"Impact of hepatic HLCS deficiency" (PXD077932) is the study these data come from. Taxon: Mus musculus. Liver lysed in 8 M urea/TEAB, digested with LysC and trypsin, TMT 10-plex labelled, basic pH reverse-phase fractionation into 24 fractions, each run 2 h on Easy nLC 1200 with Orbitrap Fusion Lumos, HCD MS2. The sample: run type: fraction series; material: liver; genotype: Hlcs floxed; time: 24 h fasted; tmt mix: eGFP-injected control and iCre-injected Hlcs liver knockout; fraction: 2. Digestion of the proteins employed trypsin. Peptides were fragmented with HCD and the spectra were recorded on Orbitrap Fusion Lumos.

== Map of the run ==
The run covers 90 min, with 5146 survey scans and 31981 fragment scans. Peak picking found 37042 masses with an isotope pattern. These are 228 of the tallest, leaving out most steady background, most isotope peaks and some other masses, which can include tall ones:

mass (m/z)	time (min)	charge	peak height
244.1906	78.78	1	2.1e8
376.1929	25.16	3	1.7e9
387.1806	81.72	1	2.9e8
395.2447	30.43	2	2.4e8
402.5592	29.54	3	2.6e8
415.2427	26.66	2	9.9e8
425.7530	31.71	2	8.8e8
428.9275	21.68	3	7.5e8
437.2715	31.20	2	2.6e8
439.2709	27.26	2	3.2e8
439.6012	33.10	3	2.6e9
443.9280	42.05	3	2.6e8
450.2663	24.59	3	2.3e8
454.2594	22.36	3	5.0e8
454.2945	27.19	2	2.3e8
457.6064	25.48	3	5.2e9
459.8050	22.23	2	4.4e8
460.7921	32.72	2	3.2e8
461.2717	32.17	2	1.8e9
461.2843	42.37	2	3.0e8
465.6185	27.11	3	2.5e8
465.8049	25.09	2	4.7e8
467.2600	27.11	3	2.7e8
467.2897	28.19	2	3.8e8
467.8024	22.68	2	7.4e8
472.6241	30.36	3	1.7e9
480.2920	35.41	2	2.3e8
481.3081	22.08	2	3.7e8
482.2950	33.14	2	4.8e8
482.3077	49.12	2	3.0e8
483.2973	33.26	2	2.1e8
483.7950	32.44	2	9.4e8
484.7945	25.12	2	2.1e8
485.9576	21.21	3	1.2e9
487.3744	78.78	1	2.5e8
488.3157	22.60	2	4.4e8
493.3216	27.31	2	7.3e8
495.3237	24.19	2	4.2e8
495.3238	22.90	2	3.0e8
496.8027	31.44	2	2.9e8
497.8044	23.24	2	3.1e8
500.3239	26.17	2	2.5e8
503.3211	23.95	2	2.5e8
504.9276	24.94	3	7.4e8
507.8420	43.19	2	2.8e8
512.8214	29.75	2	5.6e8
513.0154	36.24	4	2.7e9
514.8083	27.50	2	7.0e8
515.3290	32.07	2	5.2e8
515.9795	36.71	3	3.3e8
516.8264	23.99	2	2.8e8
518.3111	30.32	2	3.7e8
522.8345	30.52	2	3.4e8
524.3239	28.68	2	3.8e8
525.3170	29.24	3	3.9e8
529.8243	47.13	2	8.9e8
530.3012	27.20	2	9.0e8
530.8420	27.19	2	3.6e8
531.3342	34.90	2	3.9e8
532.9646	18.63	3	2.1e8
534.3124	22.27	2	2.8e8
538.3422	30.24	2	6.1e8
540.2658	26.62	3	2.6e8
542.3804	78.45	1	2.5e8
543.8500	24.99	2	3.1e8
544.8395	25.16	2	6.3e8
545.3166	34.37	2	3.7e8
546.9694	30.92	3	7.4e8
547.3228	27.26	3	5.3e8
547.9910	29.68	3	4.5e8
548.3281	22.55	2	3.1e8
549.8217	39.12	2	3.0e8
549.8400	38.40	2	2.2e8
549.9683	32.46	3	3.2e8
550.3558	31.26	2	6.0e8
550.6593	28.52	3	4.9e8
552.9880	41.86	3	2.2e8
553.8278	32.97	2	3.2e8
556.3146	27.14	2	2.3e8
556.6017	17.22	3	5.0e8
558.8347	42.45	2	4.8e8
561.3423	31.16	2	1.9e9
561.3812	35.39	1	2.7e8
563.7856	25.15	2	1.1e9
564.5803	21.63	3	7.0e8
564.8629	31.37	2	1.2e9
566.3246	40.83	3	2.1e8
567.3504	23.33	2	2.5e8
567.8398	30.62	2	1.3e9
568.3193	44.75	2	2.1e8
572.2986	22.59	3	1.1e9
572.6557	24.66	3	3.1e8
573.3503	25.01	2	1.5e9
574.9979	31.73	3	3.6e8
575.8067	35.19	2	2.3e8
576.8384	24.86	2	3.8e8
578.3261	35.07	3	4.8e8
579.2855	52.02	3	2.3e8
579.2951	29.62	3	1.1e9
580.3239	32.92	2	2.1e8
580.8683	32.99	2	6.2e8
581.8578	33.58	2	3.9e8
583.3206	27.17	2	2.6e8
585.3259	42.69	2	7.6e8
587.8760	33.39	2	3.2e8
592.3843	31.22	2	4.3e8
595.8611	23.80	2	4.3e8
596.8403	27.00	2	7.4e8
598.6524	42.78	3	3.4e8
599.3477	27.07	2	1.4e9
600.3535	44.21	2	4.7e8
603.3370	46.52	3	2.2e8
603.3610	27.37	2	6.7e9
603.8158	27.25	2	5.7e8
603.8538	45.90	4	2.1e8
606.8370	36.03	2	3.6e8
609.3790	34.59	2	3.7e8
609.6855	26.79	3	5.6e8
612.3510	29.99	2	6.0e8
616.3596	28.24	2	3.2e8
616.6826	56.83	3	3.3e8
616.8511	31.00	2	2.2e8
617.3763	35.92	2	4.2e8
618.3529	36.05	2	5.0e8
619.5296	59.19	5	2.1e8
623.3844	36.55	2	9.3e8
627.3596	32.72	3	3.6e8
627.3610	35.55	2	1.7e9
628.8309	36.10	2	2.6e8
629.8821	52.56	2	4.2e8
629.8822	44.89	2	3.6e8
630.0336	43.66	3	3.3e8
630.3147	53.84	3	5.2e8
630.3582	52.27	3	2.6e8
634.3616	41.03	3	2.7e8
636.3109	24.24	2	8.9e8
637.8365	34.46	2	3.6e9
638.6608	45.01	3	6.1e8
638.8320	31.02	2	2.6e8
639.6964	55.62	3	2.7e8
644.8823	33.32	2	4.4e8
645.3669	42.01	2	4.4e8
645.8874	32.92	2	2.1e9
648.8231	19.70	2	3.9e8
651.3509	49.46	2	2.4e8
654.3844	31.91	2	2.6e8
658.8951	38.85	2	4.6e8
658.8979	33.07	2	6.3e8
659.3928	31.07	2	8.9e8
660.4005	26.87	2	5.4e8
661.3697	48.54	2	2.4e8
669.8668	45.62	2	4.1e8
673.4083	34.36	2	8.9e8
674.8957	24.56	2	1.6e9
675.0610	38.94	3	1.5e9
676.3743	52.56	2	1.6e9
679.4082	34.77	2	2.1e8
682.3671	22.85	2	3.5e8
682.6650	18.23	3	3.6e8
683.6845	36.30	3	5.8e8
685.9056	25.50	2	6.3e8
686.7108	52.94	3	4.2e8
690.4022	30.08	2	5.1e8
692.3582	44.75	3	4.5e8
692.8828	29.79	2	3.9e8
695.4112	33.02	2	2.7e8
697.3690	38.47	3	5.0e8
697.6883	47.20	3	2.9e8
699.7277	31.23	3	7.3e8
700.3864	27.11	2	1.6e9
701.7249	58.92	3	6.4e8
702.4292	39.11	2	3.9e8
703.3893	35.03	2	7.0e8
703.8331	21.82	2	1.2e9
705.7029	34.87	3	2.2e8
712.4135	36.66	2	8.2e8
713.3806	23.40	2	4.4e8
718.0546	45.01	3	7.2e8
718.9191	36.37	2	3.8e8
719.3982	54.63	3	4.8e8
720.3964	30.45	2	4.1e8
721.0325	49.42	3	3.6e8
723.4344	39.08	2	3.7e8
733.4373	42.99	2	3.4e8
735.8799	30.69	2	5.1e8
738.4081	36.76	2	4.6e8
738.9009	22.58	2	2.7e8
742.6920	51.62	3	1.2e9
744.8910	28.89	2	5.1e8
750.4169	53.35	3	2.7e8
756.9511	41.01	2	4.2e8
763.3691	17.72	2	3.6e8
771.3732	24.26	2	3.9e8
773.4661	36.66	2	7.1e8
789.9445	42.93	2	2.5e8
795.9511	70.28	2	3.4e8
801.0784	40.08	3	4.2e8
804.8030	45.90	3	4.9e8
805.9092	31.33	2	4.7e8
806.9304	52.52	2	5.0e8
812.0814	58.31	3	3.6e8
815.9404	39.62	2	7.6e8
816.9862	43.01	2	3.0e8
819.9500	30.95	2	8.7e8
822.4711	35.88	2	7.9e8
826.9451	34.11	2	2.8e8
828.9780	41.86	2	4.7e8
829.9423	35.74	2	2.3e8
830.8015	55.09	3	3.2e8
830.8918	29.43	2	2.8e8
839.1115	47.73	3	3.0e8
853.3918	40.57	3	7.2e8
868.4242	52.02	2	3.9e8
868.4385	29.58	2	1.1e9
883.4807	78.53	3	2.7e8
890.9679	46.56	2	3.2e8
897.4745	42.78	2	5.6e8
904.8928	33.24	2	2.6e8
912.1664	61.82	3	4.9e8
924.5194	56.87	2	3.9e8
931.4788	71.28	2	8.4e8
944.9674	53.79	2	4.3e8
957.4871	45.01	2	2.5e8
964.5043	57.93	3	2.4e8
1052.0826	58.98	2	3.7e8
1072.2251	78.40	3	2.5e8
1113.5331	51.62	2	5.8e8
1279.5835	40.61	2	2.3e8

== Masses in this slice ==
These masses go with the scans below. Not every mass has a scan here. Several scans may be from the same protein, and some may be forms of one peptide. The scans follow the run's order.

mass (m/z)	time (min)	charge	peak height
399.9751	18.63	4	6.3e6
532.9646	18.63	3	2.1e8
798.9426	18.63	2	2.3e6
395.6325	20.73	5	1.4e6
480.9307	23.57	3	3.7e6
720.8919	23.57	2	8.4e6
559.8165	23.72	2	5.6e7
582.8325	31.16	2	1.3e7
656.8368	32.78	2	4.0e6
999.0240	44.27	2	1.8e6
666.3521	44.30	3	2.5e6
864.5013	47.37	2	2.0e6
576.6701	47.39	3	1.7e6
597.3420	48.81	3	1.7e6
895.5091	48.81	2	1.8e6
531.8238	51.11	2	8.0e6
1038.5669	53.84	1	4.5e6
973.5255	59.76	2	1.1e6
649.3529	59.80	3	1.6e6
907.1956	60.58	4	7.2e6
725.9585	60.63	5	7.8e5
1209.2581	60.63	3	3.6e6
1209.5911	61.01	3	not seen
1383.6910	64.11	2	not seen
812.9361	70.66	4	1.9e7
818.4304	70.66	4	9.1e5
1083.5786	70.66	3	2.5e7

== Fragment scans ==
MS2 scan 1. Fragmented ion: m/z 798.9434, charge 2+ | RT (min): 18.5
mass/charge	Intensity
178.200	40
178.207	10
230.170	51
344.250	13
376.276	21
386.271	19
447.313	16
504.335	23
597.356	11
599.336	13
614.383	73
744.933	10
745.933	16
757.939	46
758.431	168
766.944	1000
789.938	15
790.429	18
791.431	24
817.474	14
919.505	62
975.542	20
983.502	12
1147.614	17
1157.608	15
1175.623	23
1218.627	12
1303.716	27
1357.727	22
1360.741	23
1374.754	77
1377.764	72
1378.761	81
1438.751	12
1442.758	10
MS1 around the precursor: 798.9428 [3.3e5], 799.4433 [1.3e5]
Shortlist:
* (+229.16)-RLDSGSASM(+15.99)AK(+229.16): 0.99
Peaks accounted for:
| m/z | ion |
|---|---|
| 230.170 | tag ion |
| 376.276 | y1 |
| 386.271 | b1 |
| 447.313 | y2 |
| 597.356 | b3-NH3 |
| 614.383 | b3 |
| 758.431 | b5 |
| 766.944 | precursor-CH4SO++ |
| 789.938 | precursor-H2O++ |
| 790.429 | precursor-NH3++ |
| 919.505 | y8-CH4SO |
| 983.502 | y8 |
| 1147.614 | y10-CH4SO |
| 1157.608 | b10-CH4SO |

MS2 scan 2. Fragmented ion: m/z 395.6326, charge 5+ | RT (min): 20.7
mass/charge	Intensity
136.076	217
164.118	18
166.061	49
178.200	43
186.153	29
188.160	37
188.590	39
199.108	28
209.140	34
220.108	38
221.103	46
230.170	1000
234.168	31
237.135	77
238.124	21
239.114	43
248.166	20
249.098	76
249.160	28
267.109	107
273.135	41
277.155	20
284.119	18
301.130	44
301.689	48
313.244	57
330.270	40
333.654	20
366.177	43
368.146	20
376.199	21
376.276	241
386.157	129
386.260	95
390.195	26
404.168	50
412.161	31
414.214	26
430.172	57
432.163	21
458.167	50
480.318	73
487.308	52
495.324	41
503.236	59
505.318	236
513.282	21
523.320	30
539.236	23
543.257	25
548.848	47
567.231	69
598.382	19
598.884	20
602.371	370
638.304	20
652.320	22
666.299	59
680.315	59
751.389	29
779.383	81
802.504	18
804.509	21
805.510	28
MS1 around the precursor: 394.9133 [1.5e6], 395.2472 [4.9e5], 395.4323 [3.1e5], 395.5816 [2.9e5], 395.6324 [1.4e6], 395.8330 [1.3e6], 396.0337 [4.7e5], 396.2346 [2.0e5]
Shortlist: no peptide assigned

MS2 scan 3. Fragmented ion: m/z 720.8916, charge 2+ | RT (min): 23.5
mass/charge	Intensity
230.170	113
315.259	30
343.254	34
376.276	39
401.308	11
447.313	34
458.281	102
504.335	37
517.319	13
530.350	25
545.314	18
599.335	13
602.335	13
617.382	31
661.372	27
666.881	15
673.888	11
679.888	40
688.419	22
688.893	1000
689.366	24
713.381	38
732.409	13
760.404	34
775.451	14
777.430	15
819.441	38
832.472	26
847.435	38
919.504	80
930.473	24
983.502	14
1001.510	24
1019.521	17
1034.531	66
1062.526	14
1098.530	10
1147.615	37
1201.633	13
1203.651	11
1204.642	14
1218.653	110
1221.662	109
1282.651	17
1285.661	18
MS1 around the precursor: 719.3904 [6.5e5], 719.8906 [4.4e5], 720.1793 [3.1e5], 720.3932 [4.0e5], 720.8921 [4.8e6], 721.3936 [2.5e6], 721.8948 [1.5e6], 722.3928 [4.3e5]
Relative to scan 1, this peptide measures about 156.10 Da lighter. Shared peaks include that scan's y1, y2 and y8. Shifted by that mass: scan 1's b3 to 458.281 (b2 here), b5 to 602.335 (b4 here).
Shortlist:
* (+229.16)-LDSGSASM(+15.99)AK(+229.16): 0.99
Peaks accounted for:
| m/z | ion |
|---|---|
| 230.170 | tag ion |
| 315.259 | a1 |
| 343.254 | b1 |
| 376.276 | y1 |
| 447.313 | y2 |
| 458.281 | b2 |
| 517.319 | a3 |
| 530.350 | y3-CH4SO |
| 545.314 | b3 |
| 602.335 | b4 |
| 617.382 | y4-CH4SO |
| 661.372 | a5 |
| 688.419 | y5-CH4SO |
| 688.893 | precursor-CH4SO++ |
| 689.366 | b5 |
| 732.409 | a6 |
| 760.404 | b6 |
| 775.451 | y6-CH4SO |
| 819.441 | a7 |
| 832.472 | y7-CH4SO |
| 847.435 | b7 |
| 919.504 | y8-CH4SO |
| 930.473 | b8-CH4SO |
| 983.502 | y8 |
| 1001.510 | b9-CH4SO |
| 1034.531 | y9-CH4SO |
| 1098.530 | y9 |

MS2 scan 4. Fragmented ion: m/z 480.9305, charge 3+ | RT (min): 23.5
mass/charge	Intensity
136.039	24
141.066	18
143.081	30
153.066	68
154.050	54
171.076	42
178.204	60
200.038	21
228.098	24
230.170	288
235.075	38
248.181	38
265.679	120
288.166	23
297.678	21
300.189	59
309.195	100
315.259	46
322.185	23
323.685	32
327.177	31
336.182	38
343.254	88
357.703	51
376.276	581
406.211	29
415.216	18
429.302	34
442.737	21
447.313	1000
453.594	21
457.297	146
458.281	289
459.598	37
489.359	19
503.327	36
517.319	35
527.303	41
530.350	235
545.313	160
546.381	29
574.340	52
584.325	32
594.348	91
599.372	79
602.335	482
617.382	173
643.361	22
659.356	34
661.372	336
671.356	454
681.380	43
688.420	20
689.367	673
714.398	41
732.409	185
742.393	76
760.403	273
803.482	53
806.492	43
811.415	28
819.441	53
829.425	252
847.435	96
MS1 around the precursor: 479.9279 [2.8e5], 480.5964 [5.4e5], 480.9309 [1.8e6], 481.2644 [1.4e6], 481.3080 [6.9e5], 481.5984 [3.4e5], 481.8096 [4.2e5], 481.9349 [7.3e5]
The same neutral mass as scan 3, in a different charge state and at about the same time. Recurring here: that scan's b2, b3, b4, b5, b6, b7, y1 and y2.
Shortlist:
* (+229.16)-LDSGSASM(+15.99)AK(+229.16): 0.99
Peaks accounted for:
| m/z | ion |
|---|---|
| 230.170 | tag ion |
| 235.075 | internal SM(+15.99) |
| 265.679 | y3-CH4SO++ |
| 297.678 | y3++ |
| 315.259 | a1 |
| 343.254 | b1 |
| 376.276 | y1 |
| 429.302 | y2-H2O |
| 447.313 | y2 |
| 458.281 | b2 |
| 459.598 | precursor-CH4SO+++ |
| 517.319 | a3 |
| 527.303 | b3-H2O |
| 530.350 | y3-CH4SO |
| 545.313 | b3 |
| 574.340 | a4 |
| 584.325 | b4-H2O |
| 594.348 | y3 |
| 602.335 | b4 |
| 617.382 | y4-CH4SO |
| 661.372 | a5 |
| 671.356 | b5-H2O |
| 681.380 | y4 |
| 688.420 | y5-CH4SO |
| 689.367 | b5 |
| 732.409 | a6 |
| 742.393 | b6-H2O |
| 760.403 | b6 |
| 819.441 | a7 |
| 829.425 | b7-H2O |
| 847.435 | b7 |

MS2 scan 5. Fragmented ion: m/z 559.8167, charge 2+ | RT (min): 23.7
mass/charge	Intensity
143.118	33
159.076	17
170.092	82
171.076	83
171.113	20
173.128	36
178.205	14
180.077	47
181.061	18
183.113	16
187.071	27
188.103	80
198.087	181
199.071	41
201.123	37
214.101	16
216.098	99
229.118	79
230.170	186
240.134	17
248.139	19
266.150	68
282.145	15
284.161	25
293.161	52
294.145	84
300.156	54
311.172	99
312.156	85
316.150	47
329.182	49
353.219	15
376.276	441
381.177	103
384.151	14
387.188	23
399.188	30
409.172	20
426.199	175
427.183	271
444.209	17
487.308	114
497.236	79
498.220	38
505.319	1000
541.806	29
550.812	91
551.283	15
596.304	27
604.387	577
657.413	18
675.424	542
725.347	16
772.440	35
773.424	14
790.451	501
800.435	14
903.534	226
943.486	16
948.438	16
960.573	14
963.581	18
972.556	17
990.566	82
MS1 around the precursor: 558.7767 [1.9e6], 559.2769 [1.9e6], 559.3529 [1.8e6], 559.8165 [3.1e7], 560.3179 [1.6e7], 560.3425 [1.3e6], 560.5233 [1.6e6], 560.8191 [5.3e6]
Shortlist:
* QSLDAVEK(+229.16): 0.99
Peaks accounted for:
| m/z | ion |
|---|---|
| 143.118 | internal AV-CO |
| 159.076 | internal DA-CO |
| 171.113 | internal AV |
| 173.128 | internal SL-CO |
| 183.113 | internal SL-H2O |
| 187.071 | internal DA |
| 188.103 | a2 |
| 198.087 | b2-H2O |
| 199.071 | b2-NH3 |
| 201.123 | internal SL |
| 216.098 | b2 |
| 229.118 | internal LD |
| 230.170 | tag ion |
| 300.156 | internal LDA |
| 311.172 | b3-H2O |
| 312.156 | b3-NH3 |
| 316.150 | internal SLD |
| 329.182 | b3 |
| 376.276 | y1 |
| 387.188 | internal SLDA |
| 426.199 | b4-H2O |
| 427.183 | b4-NH3 |
| 444.209 | b4 |
| 487.308 | y2-H2O |
| 497.236 | b5-H2O |
| 498.220 | b5-NH3 |
| 505.319 | y2 |
| 550.812 | precursor-H2O++ |
| 596.304 | b6-H2O |
| 604.387 | y3 |
| 657.413 | y4-H2O |
| 675.424 | y4 |
| 725.347 | b7-H2O |
| 772.440 | y5-H2O |
| 773.424 | y5-NH3 |
| 790.451 | y5 |
| 903.534 | y6 |
| 972.556 | y7-H2O |
| 990.566 | y7 |

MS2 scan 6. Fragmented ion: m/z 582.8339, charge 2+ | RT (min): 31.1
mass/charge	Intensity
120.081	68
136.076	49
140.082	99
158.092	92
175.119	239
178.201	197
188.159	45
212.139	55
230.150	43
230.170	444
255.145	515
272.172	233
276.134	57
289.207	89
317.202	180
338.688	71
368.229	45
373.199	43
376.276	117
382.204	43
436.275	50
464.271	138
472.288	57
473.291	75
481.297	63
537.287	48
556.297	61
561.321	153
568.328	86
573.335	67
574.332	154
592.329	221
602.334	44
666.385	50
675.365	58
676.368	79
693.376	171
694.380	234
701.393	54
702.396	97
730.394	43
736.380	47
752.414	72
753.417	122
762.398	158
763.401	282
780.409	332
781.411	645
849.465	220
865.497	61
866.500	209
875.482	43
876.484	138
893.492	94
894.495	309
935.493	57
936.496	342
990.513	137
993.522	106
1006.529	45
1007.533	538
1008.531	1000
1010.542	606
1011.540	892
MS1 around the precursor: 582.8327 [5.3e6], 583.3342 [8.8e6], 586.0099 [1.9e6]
Shortlist:
* (+229.16)-SFQTSLPR: 0.99
Peaks accounted for:
| m/z | ion |
|---|---|
| 120.081 | immonium F |
| 158.092 | y1-NH3 |
| 175.119 | y1 |
| 230.170 | tag ion |
| 255.145 | y2-NH3 |
| 272.172 | y2 |
| 289.207 | a1 |
| 317.202 | b1 |
| 368.229 | y3-NH3 |
| 436.275 | a2 |
| 464.271 | b2 |
| 472.288 | y4 |
| 573.335 | y5 |
| 592.329 | b3 |
| 675.365 | b4-H2O |
| 693.376 | b4 |
| 701.393 | y6 |
| 752.414 | a5 |
| 762.398 | b5-H2O |
| 780.409 | b5 |
| 865.497 | a6 |
| 875.482 | b6-H2O |
| 893.492 | b6 |

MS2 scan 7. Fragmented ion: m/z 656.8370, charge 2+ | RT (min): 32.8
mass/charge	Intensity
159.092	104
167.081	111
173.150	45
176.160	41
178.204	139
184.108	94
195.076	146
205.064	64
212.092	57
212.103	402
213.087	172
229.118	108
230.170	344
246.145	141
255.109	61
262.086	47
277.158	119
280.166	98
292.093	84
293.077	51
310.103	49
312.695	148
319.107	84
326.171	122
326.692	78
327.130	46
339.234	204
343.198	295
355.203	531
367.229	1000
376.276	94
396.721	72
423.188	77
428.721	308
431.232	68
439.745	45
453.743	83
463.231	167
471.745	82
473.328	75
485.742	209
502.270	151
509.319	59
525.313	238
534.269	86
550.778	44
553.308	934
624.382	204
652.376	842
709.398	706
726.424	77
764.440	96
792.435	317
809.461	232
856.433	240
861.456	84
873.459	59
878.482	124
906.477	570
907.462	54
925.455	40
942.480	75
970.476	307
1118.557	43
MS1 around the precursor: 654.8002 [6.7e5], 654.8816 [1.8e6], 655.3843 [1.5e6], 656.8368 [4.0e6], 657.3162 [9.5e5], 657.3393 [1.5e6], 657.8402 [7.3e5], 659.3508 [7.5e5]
Shortlist:
* (+229.16)-HWVGM(+15.99)NPNL: 0.99
Peaks accounted for:
| m/z | ion |
|---|---|
| 159.092 | immonium W |
| 184.108 | internal NP-CO |
| 205.064 | internal GM(+15.99) |
| 212.103 | internal NP |
| 229.118 | y2-NH3 |
| 230.170 | tag ion |
| 246.145 | y2 |
| 262.086 | internal M(+15.99)N |
| 319.107 | internal GM(+15.99)N |
| 326.171 | y3-NH3 |
| 339.234 | a1 |
| 343.198 | y3 |
| 355.203 | b4++ |
| 367.229 | b1 |
| 428.721 | b5++ |
| 485.742 | b6++ |
| 525.313 | a2 |
| 534.269 | b7++ |
| 553.308 | b2 |
| 624.382 | a3 |
| 652.376 | b3 |
| 709.398 | b4 |
| 792.435 | b5-CH4SO |
| 856.433 | b5 |
| 906.477 | b6-CH4SO |
| 942.480 | a6 |
| 970.476 | b6 |

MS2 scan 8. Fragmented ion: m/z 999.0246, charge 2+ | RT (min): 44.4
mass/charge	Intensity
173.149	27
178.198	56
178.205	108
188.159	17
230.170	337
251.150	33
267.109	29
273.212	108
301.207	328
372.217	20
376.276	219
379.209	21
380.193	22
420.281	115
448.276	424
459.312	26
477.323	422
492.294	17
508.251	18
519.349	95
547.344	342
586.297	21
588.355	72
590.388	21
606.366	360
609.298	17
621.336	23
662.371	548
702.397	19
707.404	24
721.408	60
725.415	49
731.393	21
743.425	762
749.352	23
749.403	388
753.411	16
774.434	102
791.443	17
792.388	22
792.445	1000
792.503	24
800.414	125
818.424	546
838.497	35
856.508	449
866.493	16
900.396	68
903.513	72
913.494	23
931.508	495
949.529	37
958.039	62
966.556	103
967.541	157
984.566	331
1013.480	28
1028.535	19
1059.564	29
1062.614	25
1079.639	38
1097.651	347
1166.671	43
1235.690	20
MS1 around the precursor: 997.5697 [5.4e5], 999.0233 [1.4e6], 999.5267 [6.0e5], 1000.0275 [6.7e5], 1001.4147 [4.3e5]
Shortlist:
* (+229.16)-AFVDSC(+47.98)LQLHETK(+229.16): 0.90
Peaks accounted for:
| m/z | ion |
|---|---|
| 230.170 | tag ion |
| 251.150 | internal LH |
| 267.109 | internal HE |
| 273.212 | a1 |
| 301.207 | b1 |
| 376.276 | y1 |
| 379.209 | internal QLH |
| 380.193 | internal LHE |
| 420.281 | a2 |
| 448.276 | b2 |
| 459.312 | y2-H2O |
| 477.323 | y2 |
| 492.294 | internal LQLH |
| 508.251 | internal QLHE |
| 519.349 | a3 |
| 547.344 | b3 |
| 588.355 | y3-H2O |
| 606.366 | y3 |
| 662.371 | b4 |
| 721.408 | a5 |
| 725.415 | y4-H2O |
| 731.393 | b5-H2O |
| 743.425 | y4 |
| 749.403 | b5 |
| 838.497 | y5-H2O |
| 856.508 | y5 |
| 900.396 | b6 |
| 966.556 | y6-H2O |
| 967.541 | y6-NH3 |
| 984.566 | y6 |
| 1013.480 | b7 |
| 1079.639 | y7-H2O |
| 1097.651 | y7 |

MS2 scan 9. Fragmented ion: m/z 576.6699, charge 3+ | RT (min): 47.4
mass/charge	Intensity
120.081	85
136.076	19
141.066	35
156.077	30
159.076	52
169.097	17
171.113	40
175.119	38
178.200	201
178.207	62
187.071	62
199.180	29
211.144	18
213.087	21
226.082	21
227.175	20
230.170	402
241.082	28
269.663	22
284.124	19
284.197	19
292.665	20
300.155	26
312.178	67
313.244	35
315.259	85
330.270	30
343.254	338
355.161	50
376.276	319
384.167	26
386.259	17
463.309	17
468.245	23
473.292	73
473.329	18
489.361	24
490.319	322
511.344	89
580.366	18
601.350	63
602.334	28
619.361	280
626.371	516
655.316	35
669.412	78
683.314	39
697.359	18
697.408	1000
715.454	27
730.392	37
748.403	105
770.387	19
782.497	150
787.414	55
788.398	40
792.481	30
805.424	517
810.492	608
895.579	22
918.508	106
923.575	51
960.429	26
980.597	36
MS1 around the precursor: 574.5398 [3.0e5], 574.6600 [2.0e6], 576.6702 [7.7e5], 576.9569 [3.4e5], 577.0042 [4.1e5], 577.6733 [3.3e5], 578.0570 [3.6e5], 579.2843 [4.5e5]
Shortlist:
* (+229.16)-LPAN(+0.98)ALLGEENK(+229.16): 0.99
Peaks accounted for:
| m/z | ion |
|---|---|
| 159.076 | internal AN(+0.98)-CO |
| 169.097 | internal PA |
| 171.113 | internal LG |
| 187.071 | internal AN(+0.98) |
| 199.180 | internal LL-CO |
| 227.175 | internal LL |
| 230.170 | tag ion |
| 284.124 | internal PAN(+0.98) |
| 284.197 | internal LLG |
| 300.155 | internal N(+0.98)AL |
| 315.259 | a1 |
| 343.254 | b1 |
| 355.161 | internal PAN(+0.98)A |
| 376.276 | y1 |
| 468.245 | internal PAN(+0.98)AL |
| 473.292 | y2-NH3 |
| 490.319 | y2 |
| 511.344 | b3 |
| 601.350 | y3-H2O |
| 602.334 | y3-NH3 |
| 619.361 | y3 |
| 626.371 | b4 |
| 669.412 | a5 |
| 697.408 | b5 |
| 730.392 | y4-H2O |
| 748.403 | y4 |
| 782.497 | a6 |
| 787.414 | y5-H2O |
| 788.398 | y5-NH3 |
| 792.481 | b6-H2O |
| 805.424 | y5 |
| 810.492 | b6 |
| 895.579 | a7 |
| 918.508 | y6 |
| 923.575 | b7 |
| 980.597 | b8 |

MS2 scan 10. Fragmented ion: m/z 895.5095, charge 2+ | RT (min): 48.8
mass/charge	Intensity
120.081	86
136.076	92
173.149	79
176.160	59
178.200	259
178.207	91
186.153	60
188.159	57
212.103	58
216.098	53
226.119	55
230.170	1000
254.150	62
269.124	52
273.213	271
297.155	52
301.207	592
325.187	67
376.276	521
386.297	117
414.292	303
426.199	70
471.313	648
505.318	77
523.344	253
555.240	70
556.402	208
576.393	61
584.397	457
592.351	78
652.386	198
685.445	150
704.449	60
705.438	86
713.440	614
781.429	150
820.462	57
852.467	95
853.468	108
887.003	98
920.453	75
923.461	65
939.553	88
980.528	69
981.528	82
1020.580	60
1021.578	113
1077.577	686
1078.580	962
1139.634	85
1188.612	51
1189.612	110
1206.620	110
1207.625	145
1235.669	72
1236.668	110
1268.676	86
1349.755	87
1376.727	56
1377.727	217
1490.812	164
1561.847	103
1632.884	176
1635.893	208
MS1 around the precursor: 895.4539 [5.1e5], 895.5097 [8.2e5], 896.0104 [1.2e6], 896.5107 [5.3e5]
Shortlist:
* (+229.16)-ALGIEPGAAEEFK(+229.16): 0.99
Peaks accounted for:
| m/z | ion |
|---|---|
| 120.081 | immonium F |
| 226.119 | internal PGA |
| 230.170 | tag ion |
| 273.213 | a1 |
| 297.155 | internal PGAA |
| 301.207 | b1 |
| 376.276 | y1 |
| 386.297 | a2 |
| 414.292 | b2 |
| 426.199 | internal PGAAE |
| 471.313 | b3 |
| 523.344 | y2 |
| 555.240 | internal PGAAEE |
| 556.402 | a4 |
| 584.397 | b4 |
| 652.386 | y3 |
| 685.445 | a5 |
| 713.440 | b5 |
| 781.429 | y4 |
| 852.467 | y5 |
| 887.003 | precursor-NH3++ |
| 980.528 | y7 |
| 981.528 | y7 isotope |
| 1077.577 | y8 |
| 1188.612 | y9-H2O |
| 1206.620 | y9 |
| 1207.625 | y9 isotope |
| 1376.727 | y11 |

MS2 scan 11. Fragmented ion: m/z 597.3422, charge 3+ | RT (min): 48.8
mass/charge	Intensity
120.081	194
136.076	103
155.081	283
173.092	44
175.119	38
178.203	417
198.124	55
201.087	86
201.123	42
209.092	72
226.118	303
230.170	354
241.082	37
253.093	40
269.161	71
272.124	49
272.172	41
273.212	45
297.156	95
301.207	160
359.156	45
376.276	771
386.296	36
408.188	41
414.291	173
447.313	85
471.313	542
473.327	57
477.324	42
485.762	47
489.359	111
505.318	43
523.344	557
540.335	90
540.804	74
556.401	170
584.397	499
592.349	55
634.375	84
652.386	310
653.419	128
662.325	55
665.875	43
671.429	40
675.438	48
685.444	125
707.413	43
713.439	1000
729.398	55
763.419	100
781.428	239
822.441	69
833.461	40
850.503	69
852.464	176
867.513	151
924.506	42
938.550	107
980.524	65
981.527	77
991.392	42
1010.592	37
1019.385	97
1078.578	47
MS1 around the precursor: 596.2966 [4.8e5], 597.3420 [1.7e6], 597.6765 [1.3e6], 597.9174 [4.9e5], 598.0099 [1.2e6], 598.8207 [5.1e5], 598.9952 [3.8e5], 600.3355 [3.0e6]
Same neutral mass as scan 10, in a different charge state and at about the same time. Shared peaks include scan 10's b4, b5, y1, y2, y3, y4, y5 and y7.
Shortlist:
* (+229.16)-ALGIEPGAAEEFK(+229.16): 0.99
Peaks accounted for:
| m/z | ion |
|---|---|
| 120.081 | immonium F |
| 155.081 | internal PG |
| 173.092 | internal AE-CO |
| 201.087 | internal AE |
| 226.118 | internal PGA |
| 230.170 | tag ion |
| 272.124 | internal AAE |
| 273.212 | a1 |
| 297.156 | internal PGAA |
| 301.207 | b1 |
| 376.276 | y1 |
| 386.296 | a2 |
| 414.291 | b2 |
| 471.313 | b3 |
| 523.344 | y2 |
| 556.401 | a4 |
| 584.397 | b4 |
| 634.375 | y3-H2O |
| 652.386 | y3 |
| 685.444 | a5 |
| 713.439 | b5 |
| 763.419 | y4-H2O |
| 781.428 | y4 |
| 852.464 | y5 |
| 867.513 | b7 |
| 938.550 | b8 |
| 980.524 | y7 |
| 981.527 | y7 isotope |

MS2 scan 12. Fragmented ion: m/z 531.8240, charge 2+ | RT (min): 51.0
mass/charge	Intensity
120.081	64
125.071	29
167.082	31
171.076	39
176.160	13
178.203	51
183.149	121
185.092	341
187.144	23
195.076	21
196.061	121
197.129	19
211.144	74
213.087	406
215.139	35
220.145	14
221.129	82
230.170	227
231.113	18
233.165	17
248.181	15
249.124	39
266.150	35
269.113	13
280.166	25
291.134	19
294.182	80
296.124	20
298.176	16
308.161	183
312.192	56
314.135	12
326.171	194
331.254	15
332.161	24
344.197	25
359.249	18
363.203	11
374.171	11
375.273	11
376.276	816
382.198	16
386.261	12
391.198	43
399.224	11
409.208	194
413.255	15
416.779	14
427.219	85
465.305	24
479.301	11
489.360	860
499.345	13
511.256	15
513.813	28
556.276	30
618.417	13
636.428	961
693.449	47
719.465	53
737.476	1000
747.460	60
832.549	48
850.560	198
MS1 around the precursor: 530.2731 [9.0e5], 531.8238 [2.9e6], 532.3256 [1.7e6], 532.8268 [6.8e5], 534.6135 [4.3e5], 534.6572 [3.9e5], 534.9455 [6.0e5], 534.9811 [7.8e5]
Shortlist:
* DPLTFLK(+229.16): 0.99
Peaks accounted for:
| m/z | ion |
|---|---|
| 120.081 | immonium F |
| 183.149 | internal PL-CO |
| 185.092 | a2 |
| 187.144 | internal LT-CO |
| 195.076 | b2-H2O |
| 197.129 | internal LT-H2O |
| 211.144 | internal PL |
| 213.087 | b2 |
| 215.139 | internal LT |
| 221.129 | internal TF-CO |
| 230.170 | tag ion |
| 231.113 | internal TF-H2O |
| 249.124 | internal TF |
| 294.182 | internal PLT-H2O |
| 298.176 | a3 |
| 308.161 | b3-H2O |
| 312.192 | internal PLT |
| 326.171 | b3 |
| 359.249 | y1-NH3 |
| 376.276 | y1 |
| 399.224 | a4 |
| 409.208 | b4-H2O |
| 416.779 | y5-H2O++ |
| 427.219 | b4 |
| 465.305 | y6-H2O++ |
| 489.360 | y2 |
| 556.276 | b5-H2O |
| 618.417 | y3-H2O |
| 636.428 | y3 |
| 719.465 | y4-H2O |
| 737.476 | y4 |
| 832.549 | y5-H2O |
| 850.560 | y5 |

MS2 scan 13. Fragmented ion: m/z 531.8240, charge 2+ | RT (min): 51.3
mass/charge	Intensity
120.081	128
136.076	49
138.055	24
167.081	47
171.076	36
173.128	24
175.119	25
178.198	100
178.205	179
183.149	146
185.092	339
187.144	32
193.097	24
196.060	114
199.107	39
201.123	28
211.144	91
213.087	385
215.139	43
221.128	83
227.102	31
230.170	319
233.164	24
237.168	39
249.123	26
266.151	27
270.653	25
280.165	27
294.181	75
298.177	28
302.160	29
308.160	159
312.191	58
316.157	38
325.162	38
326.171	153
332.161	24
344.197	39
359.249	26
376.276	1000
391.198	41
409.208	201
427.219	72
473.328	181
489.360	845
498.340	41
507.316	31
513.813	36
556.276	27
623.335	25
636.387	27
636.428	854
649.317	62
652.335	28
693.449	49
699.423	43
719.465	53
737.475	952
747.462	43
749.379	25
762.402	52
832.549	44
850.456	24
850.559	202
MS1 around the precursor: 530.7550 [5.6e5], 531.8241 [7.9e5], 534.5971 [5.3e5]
Same precursor as scan 12 and at about the same time. Shared peaks include that scan's b2, b3, b4, y1, y2, y3, y4 and y5.
Shortlist:
* DPLTFLK(+229.16): 0.98
Peaks accounted for:
| m/z | ion |
|---|---|
| 120.081 | immonium F |
| 183.149 | internal PL-CO |
| 185.092 | a2 |
| 187.144 | internal LT-CO |
| 211.144 | internal PL |
| 213.087 | b2 |
| 215.139 | internal LT |
| 221.128 | internal TF-CO |
| 230.170 | tag ion |
| 249.123 | internal TF |
| 294.181 | internal PLT-H2O |
| 298.177 | a3 |
| 308.160 | b3-H2O |
| 312.191 | internal PLT |
| 326.171 | b3 |
| 359.249 | y1-NH3 |
| 376.276 | y1 |
| 409.208 | b4-H2O |
| 427.219 | b4 |
| 489.360 | y2 |
| 556.276 | b5-H2O |
| 636.428 | y3 |
| 719.465 | y4-H2O |
| 737.475 | y4 |
| 832.549 | y5-H2O |
| 850.559 | y5 |

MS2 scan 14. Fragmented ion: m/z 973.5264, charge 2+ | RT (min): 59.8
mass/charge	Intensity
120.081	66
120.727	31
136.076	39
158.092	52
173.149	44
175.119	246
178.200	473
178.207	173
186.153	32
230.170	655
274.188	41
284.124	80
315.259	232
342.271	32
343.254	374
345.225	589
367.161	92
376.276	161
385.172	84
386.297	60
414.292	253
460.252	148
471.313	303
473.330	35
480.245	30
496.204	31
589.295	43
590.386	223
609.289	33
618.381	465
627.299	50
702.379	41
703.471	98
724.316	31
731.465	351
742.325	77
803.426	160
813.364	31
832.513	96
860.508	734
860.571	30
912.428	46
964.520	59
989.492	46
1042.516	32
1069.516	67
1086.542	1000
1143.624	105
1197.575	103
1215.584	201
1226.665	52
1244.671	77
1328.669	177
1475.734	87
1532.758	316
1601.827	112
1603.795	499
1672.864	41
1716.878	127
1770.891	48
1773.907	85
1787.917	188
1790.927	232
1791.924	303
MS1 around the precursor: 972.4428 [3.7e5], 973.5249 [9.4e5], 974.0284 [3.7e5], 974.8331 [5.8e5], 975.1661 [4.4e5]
Shortlist:
* (+229.16)-LAGFIEPGETIEDAVR: 0.99
Peaks accounted for:
| m/z | ion |
|---|---|
| 120.081 | immonium F |
| 158.092 | y1-NH3 |
| 175.119 | y1 |
| 230.170 | tag ion |
| 274.188 | y2 |
| 284.124 | internal EPG |
| 315.259 | a1 |
| 343.254 | b1 |
| 345.225 | y3 |
| 385.172 | internal PGET |
| 386.297 | a2 |
| 414.292 | b2 |
| 460.252 | y4 |
| 471.313 | b3 |
| 589.295 | y5 |
| 590.386 | a4 |
| 618.381 | b4 |
| 627.299 | internal PGETIE |
| 702.379 | y6 |
| 703.471 | a5 |
| 731.465 | b5 |
| 803.426 | y7 |
| 832.513 | a6 |
| 860.508 | b6 |
| 964.520 | precursor-H2O++ |
| 989.492 | y9 |
| 1069.516 | y10-NH3 |
| 1086.542 | y10 |
| 1143.624 | b9 |
| 1197.575 | y11-H2O |
| 1215.584 | y11 |
| 1226.665 | b10-H2O |
| 1244.671 | b10 |
| 1328.669 | y12 |
| 1475.734 | y13 |
| 1532.758 | y14 |
| 1601.827 | b13 |
| 1603.795 | y15 |
| 1672.864 | b14 |

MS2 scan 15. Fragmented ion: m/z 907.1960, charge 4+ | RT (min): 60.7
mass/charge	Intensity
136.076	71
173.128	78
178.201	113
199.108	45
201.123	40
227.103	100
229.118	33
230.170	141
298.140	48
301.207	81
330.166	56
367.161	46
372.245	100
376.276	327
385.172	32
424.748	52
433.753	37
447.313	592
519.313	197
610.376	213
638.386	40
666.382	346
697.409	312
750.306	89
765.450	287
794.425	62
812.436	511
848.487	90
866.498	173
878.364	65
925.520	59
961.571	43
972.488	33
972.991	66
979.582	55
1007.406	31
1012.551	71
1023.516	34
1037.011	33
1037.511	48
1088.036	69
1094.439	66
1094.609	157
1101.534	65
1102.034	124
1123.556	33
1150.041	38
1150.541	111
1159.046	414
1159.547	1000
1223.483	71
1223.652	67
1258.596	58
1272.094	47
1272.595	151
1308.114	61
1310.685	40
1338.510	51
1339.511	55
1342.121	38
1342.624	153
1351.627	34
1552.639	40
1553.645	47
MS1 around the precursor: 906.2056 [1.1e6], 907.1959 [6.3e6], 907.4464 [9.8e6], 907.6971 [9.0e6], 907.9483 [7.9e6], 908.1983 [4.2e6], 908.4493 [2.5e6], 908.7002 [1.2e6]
Shortlist:
* (+229.16)-AAFFVTLDESEQGYREEDPEASIDSYAK(+229.16): 0.99
Peaks accounted for:
| m/z | ion |
|---|---|
| 136.076 | immonium Y |
| 173.128 | internal VT-CO |
| 199.108 | internal PE-CO |
| 201.123 | internal VT |
| 227.103 | internal PE |
| 229.118 | internal LD |
| 230.170 | tag ion |
| 298.140 | internal PEA |
| 301.207 | b1 |
| 330.166 | internal TLD |
| 372.245 | b2 |
| 376.276 | y1 |
| 385.172 | internal PEAS |
| 447.313 | y2 |
| 519.313 | b3 |
| 610.376 | y3 |
| 638.386 | a4 |
| 666.382 | b4 |
| 697.409 | y4 |
| 765.450 | b5 |
| 794.425 | y5-H2O |
| 812.436 | y5 |
| 848.487 | b6-H2O |
| 866.498 | b6 |
| 925.520 | y6 |
| 961.571 | b7-H2O |
| 972.488 | b15++ |
| 972.991 | b15++ isotope |
| 979.582 | b7 |
| 1012.551 | y7 |
| 1037.011 | b16++ |
| 1037.511 | b16++ isotope |
| 1094.609 | b8 |
| 1101.534 | b17++ |
| 1102.034 | b17++ isotope |
| 1150.041 | b18-H2O++ |
| 1150.541 | b18-NH3++ |
| 1159.046 | b18++ |
| 1159.547 | b18++ isotope |
| 1223.652 | b9 |
| 1272.094 | b20++ |
| 1310.685 | b10 |
| 1342.121 | b22-H2O++ |
| 1342.624 | b22-NH3++ |

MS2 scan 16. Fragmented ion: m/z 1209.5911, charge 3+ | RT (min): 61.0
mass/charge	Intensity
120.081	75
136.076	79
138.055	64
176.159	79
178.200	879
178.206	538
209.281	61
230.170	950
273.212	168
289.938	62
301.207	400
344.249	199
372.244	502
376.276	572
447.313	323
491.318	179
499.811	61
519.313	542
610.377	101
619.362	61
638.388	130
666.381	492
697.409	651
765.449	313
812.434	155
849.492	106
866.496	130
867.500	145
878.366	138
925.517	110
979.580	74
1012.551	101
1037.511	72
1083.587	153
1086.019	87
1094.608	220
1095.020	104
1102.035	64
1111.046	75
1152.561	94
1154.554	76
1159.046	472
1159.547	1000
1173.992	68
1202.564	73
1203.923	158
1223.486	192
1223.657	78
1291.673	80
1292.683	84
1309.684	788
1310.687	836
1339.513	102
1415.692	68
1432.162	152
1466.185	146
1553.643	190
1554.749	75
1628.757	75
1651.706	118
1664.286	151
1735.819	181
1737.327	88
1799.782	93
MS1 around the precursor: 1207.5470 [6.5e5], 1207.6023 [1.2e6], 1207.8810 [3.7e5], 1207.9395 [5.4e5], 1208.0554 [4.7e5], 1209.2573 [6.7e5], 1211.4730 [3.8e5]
Shortlist:
* (+229.16)-AAFFVTLDESEQGYREEDPEASIDSYAK(+229.16) with an M+1 precursor: 0.85
Peaks accounted for:
| m/z | ion |
|---|---|
| 120.081 | immonium F |
| 136.076 | immonium Y |
| 230.170 | tag ion |
| 273.212 | a1 |
| 301.207 | b1 |
| 344.249 | a2 |
| 372.244 | b2 |
| 376.276 | y1 |
| 447.313 | y2 |
| 491.318 | a3 |
| 519.313 | b3 |
| 610.377 | y3 |
| 638.388 | a4 |
| 666.381 | b4 |
| 697.409 | y4 |
| 765.449 | b5 |
| 812.434 | y5 |
| 866.496 | b6 |
| 867.500 | b6 isotope |
| 925.517 | y6 |
| 979.580 | b7 |
| 1012.551 | y7 |
| 1083.587 | y8 |
| 1094.608 | b8 |
| 1159.046 | b18++ |
| 1159.547 | b18++ isotope |
| 1223.657 | b9 |
| 1291.673 | y10-H2O |
| 1292.683 | b10-H2O |
| 1309.684 | y10 |
| 1310.687 | b10 |

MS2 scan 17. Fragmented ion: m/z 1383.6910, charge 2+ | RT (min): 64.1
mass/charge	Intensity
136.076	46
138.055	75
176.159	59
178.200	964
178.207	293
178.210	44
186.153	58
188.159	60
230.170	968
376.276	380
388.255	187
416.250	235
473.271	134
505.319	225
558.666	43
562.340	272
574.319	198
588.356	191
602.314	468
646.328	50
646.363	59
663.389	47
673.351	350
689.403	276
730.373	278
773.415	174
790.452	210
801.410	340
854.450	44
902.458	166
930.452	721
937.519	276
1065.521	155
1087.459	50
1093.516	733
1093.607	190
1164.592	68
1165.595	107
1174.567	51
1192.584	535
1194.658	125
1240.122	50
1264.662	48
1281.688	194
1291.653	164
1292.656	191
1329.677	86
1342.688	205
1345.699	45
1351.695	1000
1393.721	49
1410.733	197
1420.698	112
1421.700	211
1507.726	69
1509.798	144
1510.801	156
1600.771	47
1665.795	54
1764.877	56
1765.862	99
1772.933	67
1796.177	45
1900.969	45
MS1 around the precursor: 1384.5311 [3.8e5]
Shortlist: unidentified
Several fragments fit a peptide of similar m/z: (+229.16)-WGEAGAEYVVESTGVFTTM(+15.99)EK(+229.16)/2 at m/z 1383.19, with y1 376.276, b2 473.271, y2 505.319, b3 602.314, b4 673.351, b5 730.373, b6 801.410, y5 854.450, b7 930.452, b8 1093.516, b9 1192.584, b10 1291.653, b11 1420.698, b12 1507.726, b14 1665.795

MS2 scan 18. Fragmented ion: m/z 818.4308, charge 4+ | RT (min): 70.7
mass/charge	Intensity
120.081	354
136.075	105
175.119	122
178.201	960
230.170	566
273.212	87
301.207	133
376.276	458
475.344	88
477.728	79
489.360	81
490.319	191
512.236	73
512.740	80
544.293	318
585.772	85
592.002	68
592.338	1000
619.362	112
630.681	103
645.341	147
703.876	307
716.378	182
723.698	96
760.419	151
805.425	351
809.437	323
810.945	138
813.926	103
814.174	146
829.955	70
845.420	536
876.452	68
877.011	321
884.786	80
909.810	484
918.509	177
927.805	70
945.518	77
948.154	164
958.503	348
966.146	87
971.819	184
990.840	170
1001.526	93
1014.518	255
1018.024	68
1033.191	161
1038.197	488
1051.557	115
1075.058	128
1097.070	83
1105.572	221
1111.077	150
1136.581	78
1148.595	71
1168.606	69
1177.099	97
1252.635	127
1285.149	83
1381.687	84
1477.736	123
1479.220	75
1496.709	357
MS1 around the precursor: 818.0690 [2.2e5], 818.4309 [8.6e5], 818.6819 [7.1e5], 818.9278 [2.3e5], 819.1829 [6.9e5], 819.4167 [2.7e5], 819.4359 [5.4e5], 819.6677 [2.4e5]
Shortlist: no confident match

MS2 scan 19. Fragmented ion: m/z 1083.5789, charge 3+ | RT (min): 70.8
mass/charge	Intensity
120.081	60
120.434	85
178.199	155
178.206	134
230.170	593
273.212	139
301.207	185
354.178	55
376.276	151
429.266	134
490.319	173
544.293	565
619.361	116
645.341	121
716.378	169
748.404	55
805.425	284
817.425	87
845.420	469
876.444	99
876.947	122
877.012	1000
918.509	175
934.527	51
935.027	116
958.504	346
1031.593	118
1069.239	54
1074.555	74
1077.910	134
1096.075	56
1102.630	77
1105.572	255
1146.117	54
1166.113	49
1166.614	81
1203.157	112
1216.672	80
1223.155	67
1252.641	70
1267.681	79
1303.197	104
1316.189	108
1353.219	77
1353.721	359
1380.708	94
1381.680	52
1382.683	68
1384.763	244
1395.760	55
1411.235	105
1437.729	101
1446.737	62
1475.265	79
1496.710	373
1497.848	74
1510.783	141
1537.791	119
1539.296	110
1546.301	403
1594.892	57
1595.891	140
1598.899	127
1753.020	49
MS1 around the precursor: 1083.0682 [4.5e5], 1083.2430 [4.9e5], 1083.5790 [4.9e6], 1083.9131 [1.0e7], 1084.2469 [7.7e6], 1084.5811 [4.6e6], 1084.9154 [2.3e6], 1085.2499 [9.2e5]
Against scan 9, this peptide measures about 1520.73 Da heavier. Shared peaks include that scan's y1, y2, y3, y4, y5 and y6.
Shortlist:
* (+229.16)-AQDTAELFFEDVRLPANALLGEENK(+229.16): 0.99
Peaks accounted for:
| m/z | ion |
|---|---|
| 120.081 | immonium F |
| 230.170 | tag ion |
| 273.212 | a1 |
| 301.207 | b1 |
| 354.178 | internal PANA |
| 376.276 | y1 |
| 429.266 | b2 |
| 490.319 | y2 |
| 544.293 | b3 |
| 619.361 | y3 |
| 645.341 | b4 |
| 716.378 | b5 |
| 748.404 | y4 |
| 805.425 | y5 |
| 817.425 | a6 |
| 845.420 | b6 |
| 876.444 | b13++ |
| 876.947 | b13++ isotope |
| 877.012 | y14++ |
| 918.509 | y6 |
| 934.527 | y15++ |
| 958.504 | b7 |
| 1031.593 | y7 |
| 1077.910 | precursor-NH3+++ |
| 1102.630 | y8 |
| 1105.572 | b8 |
| 1146.117 | y18++ |
| 1166.113 | b19++ |
| 1166.614 | b19++ isotope |
| 1216.672 | y9 |
| 1252.641 | b9 |
| 1353.219 | y22++ |
| 1381.680 | b10 |
| 1382.683 | b10 isotope |
| 1384.763 | y11 |
| 1496.710 | b11 |
| 1497.848 | y12 |
| 1753.020 | y14 |

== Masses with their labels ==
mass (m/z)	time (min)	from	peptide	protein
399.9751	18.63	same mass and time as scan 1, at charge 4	(+229.16)-RLDSGSASM(+15.99)AK(+229.16)	Acadl
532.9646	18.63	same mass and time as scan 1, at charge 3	(+229.16)-RLDSGSASM(+15.99)AK(+229.16)	Acadl
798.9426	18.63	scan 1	(+229.16)-RLDSGSASM(+15.99)AK(+229.16)	Acadl
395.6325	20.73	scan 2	unknown	-
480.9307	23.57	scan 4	(+229.16)-LDSGSASM(+15.99)AK(+229.16)	Acadl
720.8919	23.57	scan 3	(+229.16)-LDSGSASM(+15.99)AK(+229.16)	Acadl
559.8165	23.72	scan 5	QSLDAVEK(+229.16)	Cpt1a
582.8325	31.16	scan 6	(+229.16)-SFQTSLPR	Cpt1a
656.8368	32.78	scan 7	(+229.16)-HWVGM(+15.99)NPNL	Nudt12
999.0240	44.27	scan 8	(+229.16)-AFVDSC(+47.98)LQLHETK(+229.16)	Acadl
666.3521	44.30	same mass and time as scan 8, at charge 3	(+229.16)-AFVDSC(+47.98)LQLHETK(+229.16)	Acadl
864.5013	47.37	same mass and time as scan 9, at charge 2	(+229.16)-LPAN(+0.98)ALLGEENK(+229.16)	Acadl
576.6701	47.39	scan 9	(+229.16)-LPAN(+0.98)ALLGEENK(+229.16)	Acadl
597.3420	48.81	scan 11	(+229.16)-ALGIEPGAAEEFK(+229.16)	Nudt12
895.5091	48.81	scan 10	(+229.16)-ALGIEPGAAEEFK(+229.16)	Nudt12
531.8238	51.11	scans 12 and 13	DPLTFLK(+229.16)	Cyp7b1
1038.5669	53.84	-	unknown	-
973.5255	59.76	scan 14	(+229.16)-LAGFIEPGETIEDAVR	Nudt12
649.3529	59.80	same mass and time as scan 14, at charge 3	(+229.16)-LAGFIEPGETIEDAVR	Nudt12
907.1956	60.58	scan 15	(+229.16)-AAFFVTLDESEQGYREEDPEASIDSYAK(+229.16)	Cpt1a
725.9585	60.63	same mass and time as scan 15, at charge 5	(+229.16)-AAFFVTLDESEQGYREEDPEASIDSYAK(+229.16)	Cpt1a
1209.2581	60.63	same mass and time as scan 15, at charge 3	(+229.16)-AAFFVTLDESEQGYREEDPEASIDSYAK(+229.16)	Cpt1a
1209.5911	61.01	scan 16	(+229.16)-AAFFVTLDESEQGYREEDPEASIDSYAK(+229.16) with an M+1 precursor	Cpt1a
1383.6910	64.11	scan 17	unknown	-
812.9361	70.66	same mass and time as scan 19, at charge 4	(+229.16)-AQDTAELFFEDVRLPANALLGEENK(+229.16)	Acadl
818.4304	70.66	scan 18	unknown	-
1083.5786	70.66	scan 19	(+229.16)-AQDTAELFFEDVRLPANALLGEENK(+229.16)	Acadl

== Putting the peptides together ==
- Scans 1, 3, 4, 8, 9 and 19: 5 peptides of Long-chain specific acyl-CoA dehydrogenase, mitochondrial (Acadl, P51174). These scans cover residues 255-279 and 346-369 of its 430 residues.
- Scans 5, 6, 15 and 16: 3 peptides of Carnitine O-palmitoyltransferase 1, liver isoform (Cpt1a, P97742). These scans cover residues 166-173 and 406-441 of its 773 residues.
- Scans 7, 10, 11 and 14: 3 peptides of NAD-capped RNA hydrolase NUDT12 (Nudt12, Q9DCN1). These scans cover residues 229-241, 353-368 and 454-462 of its 462 residues.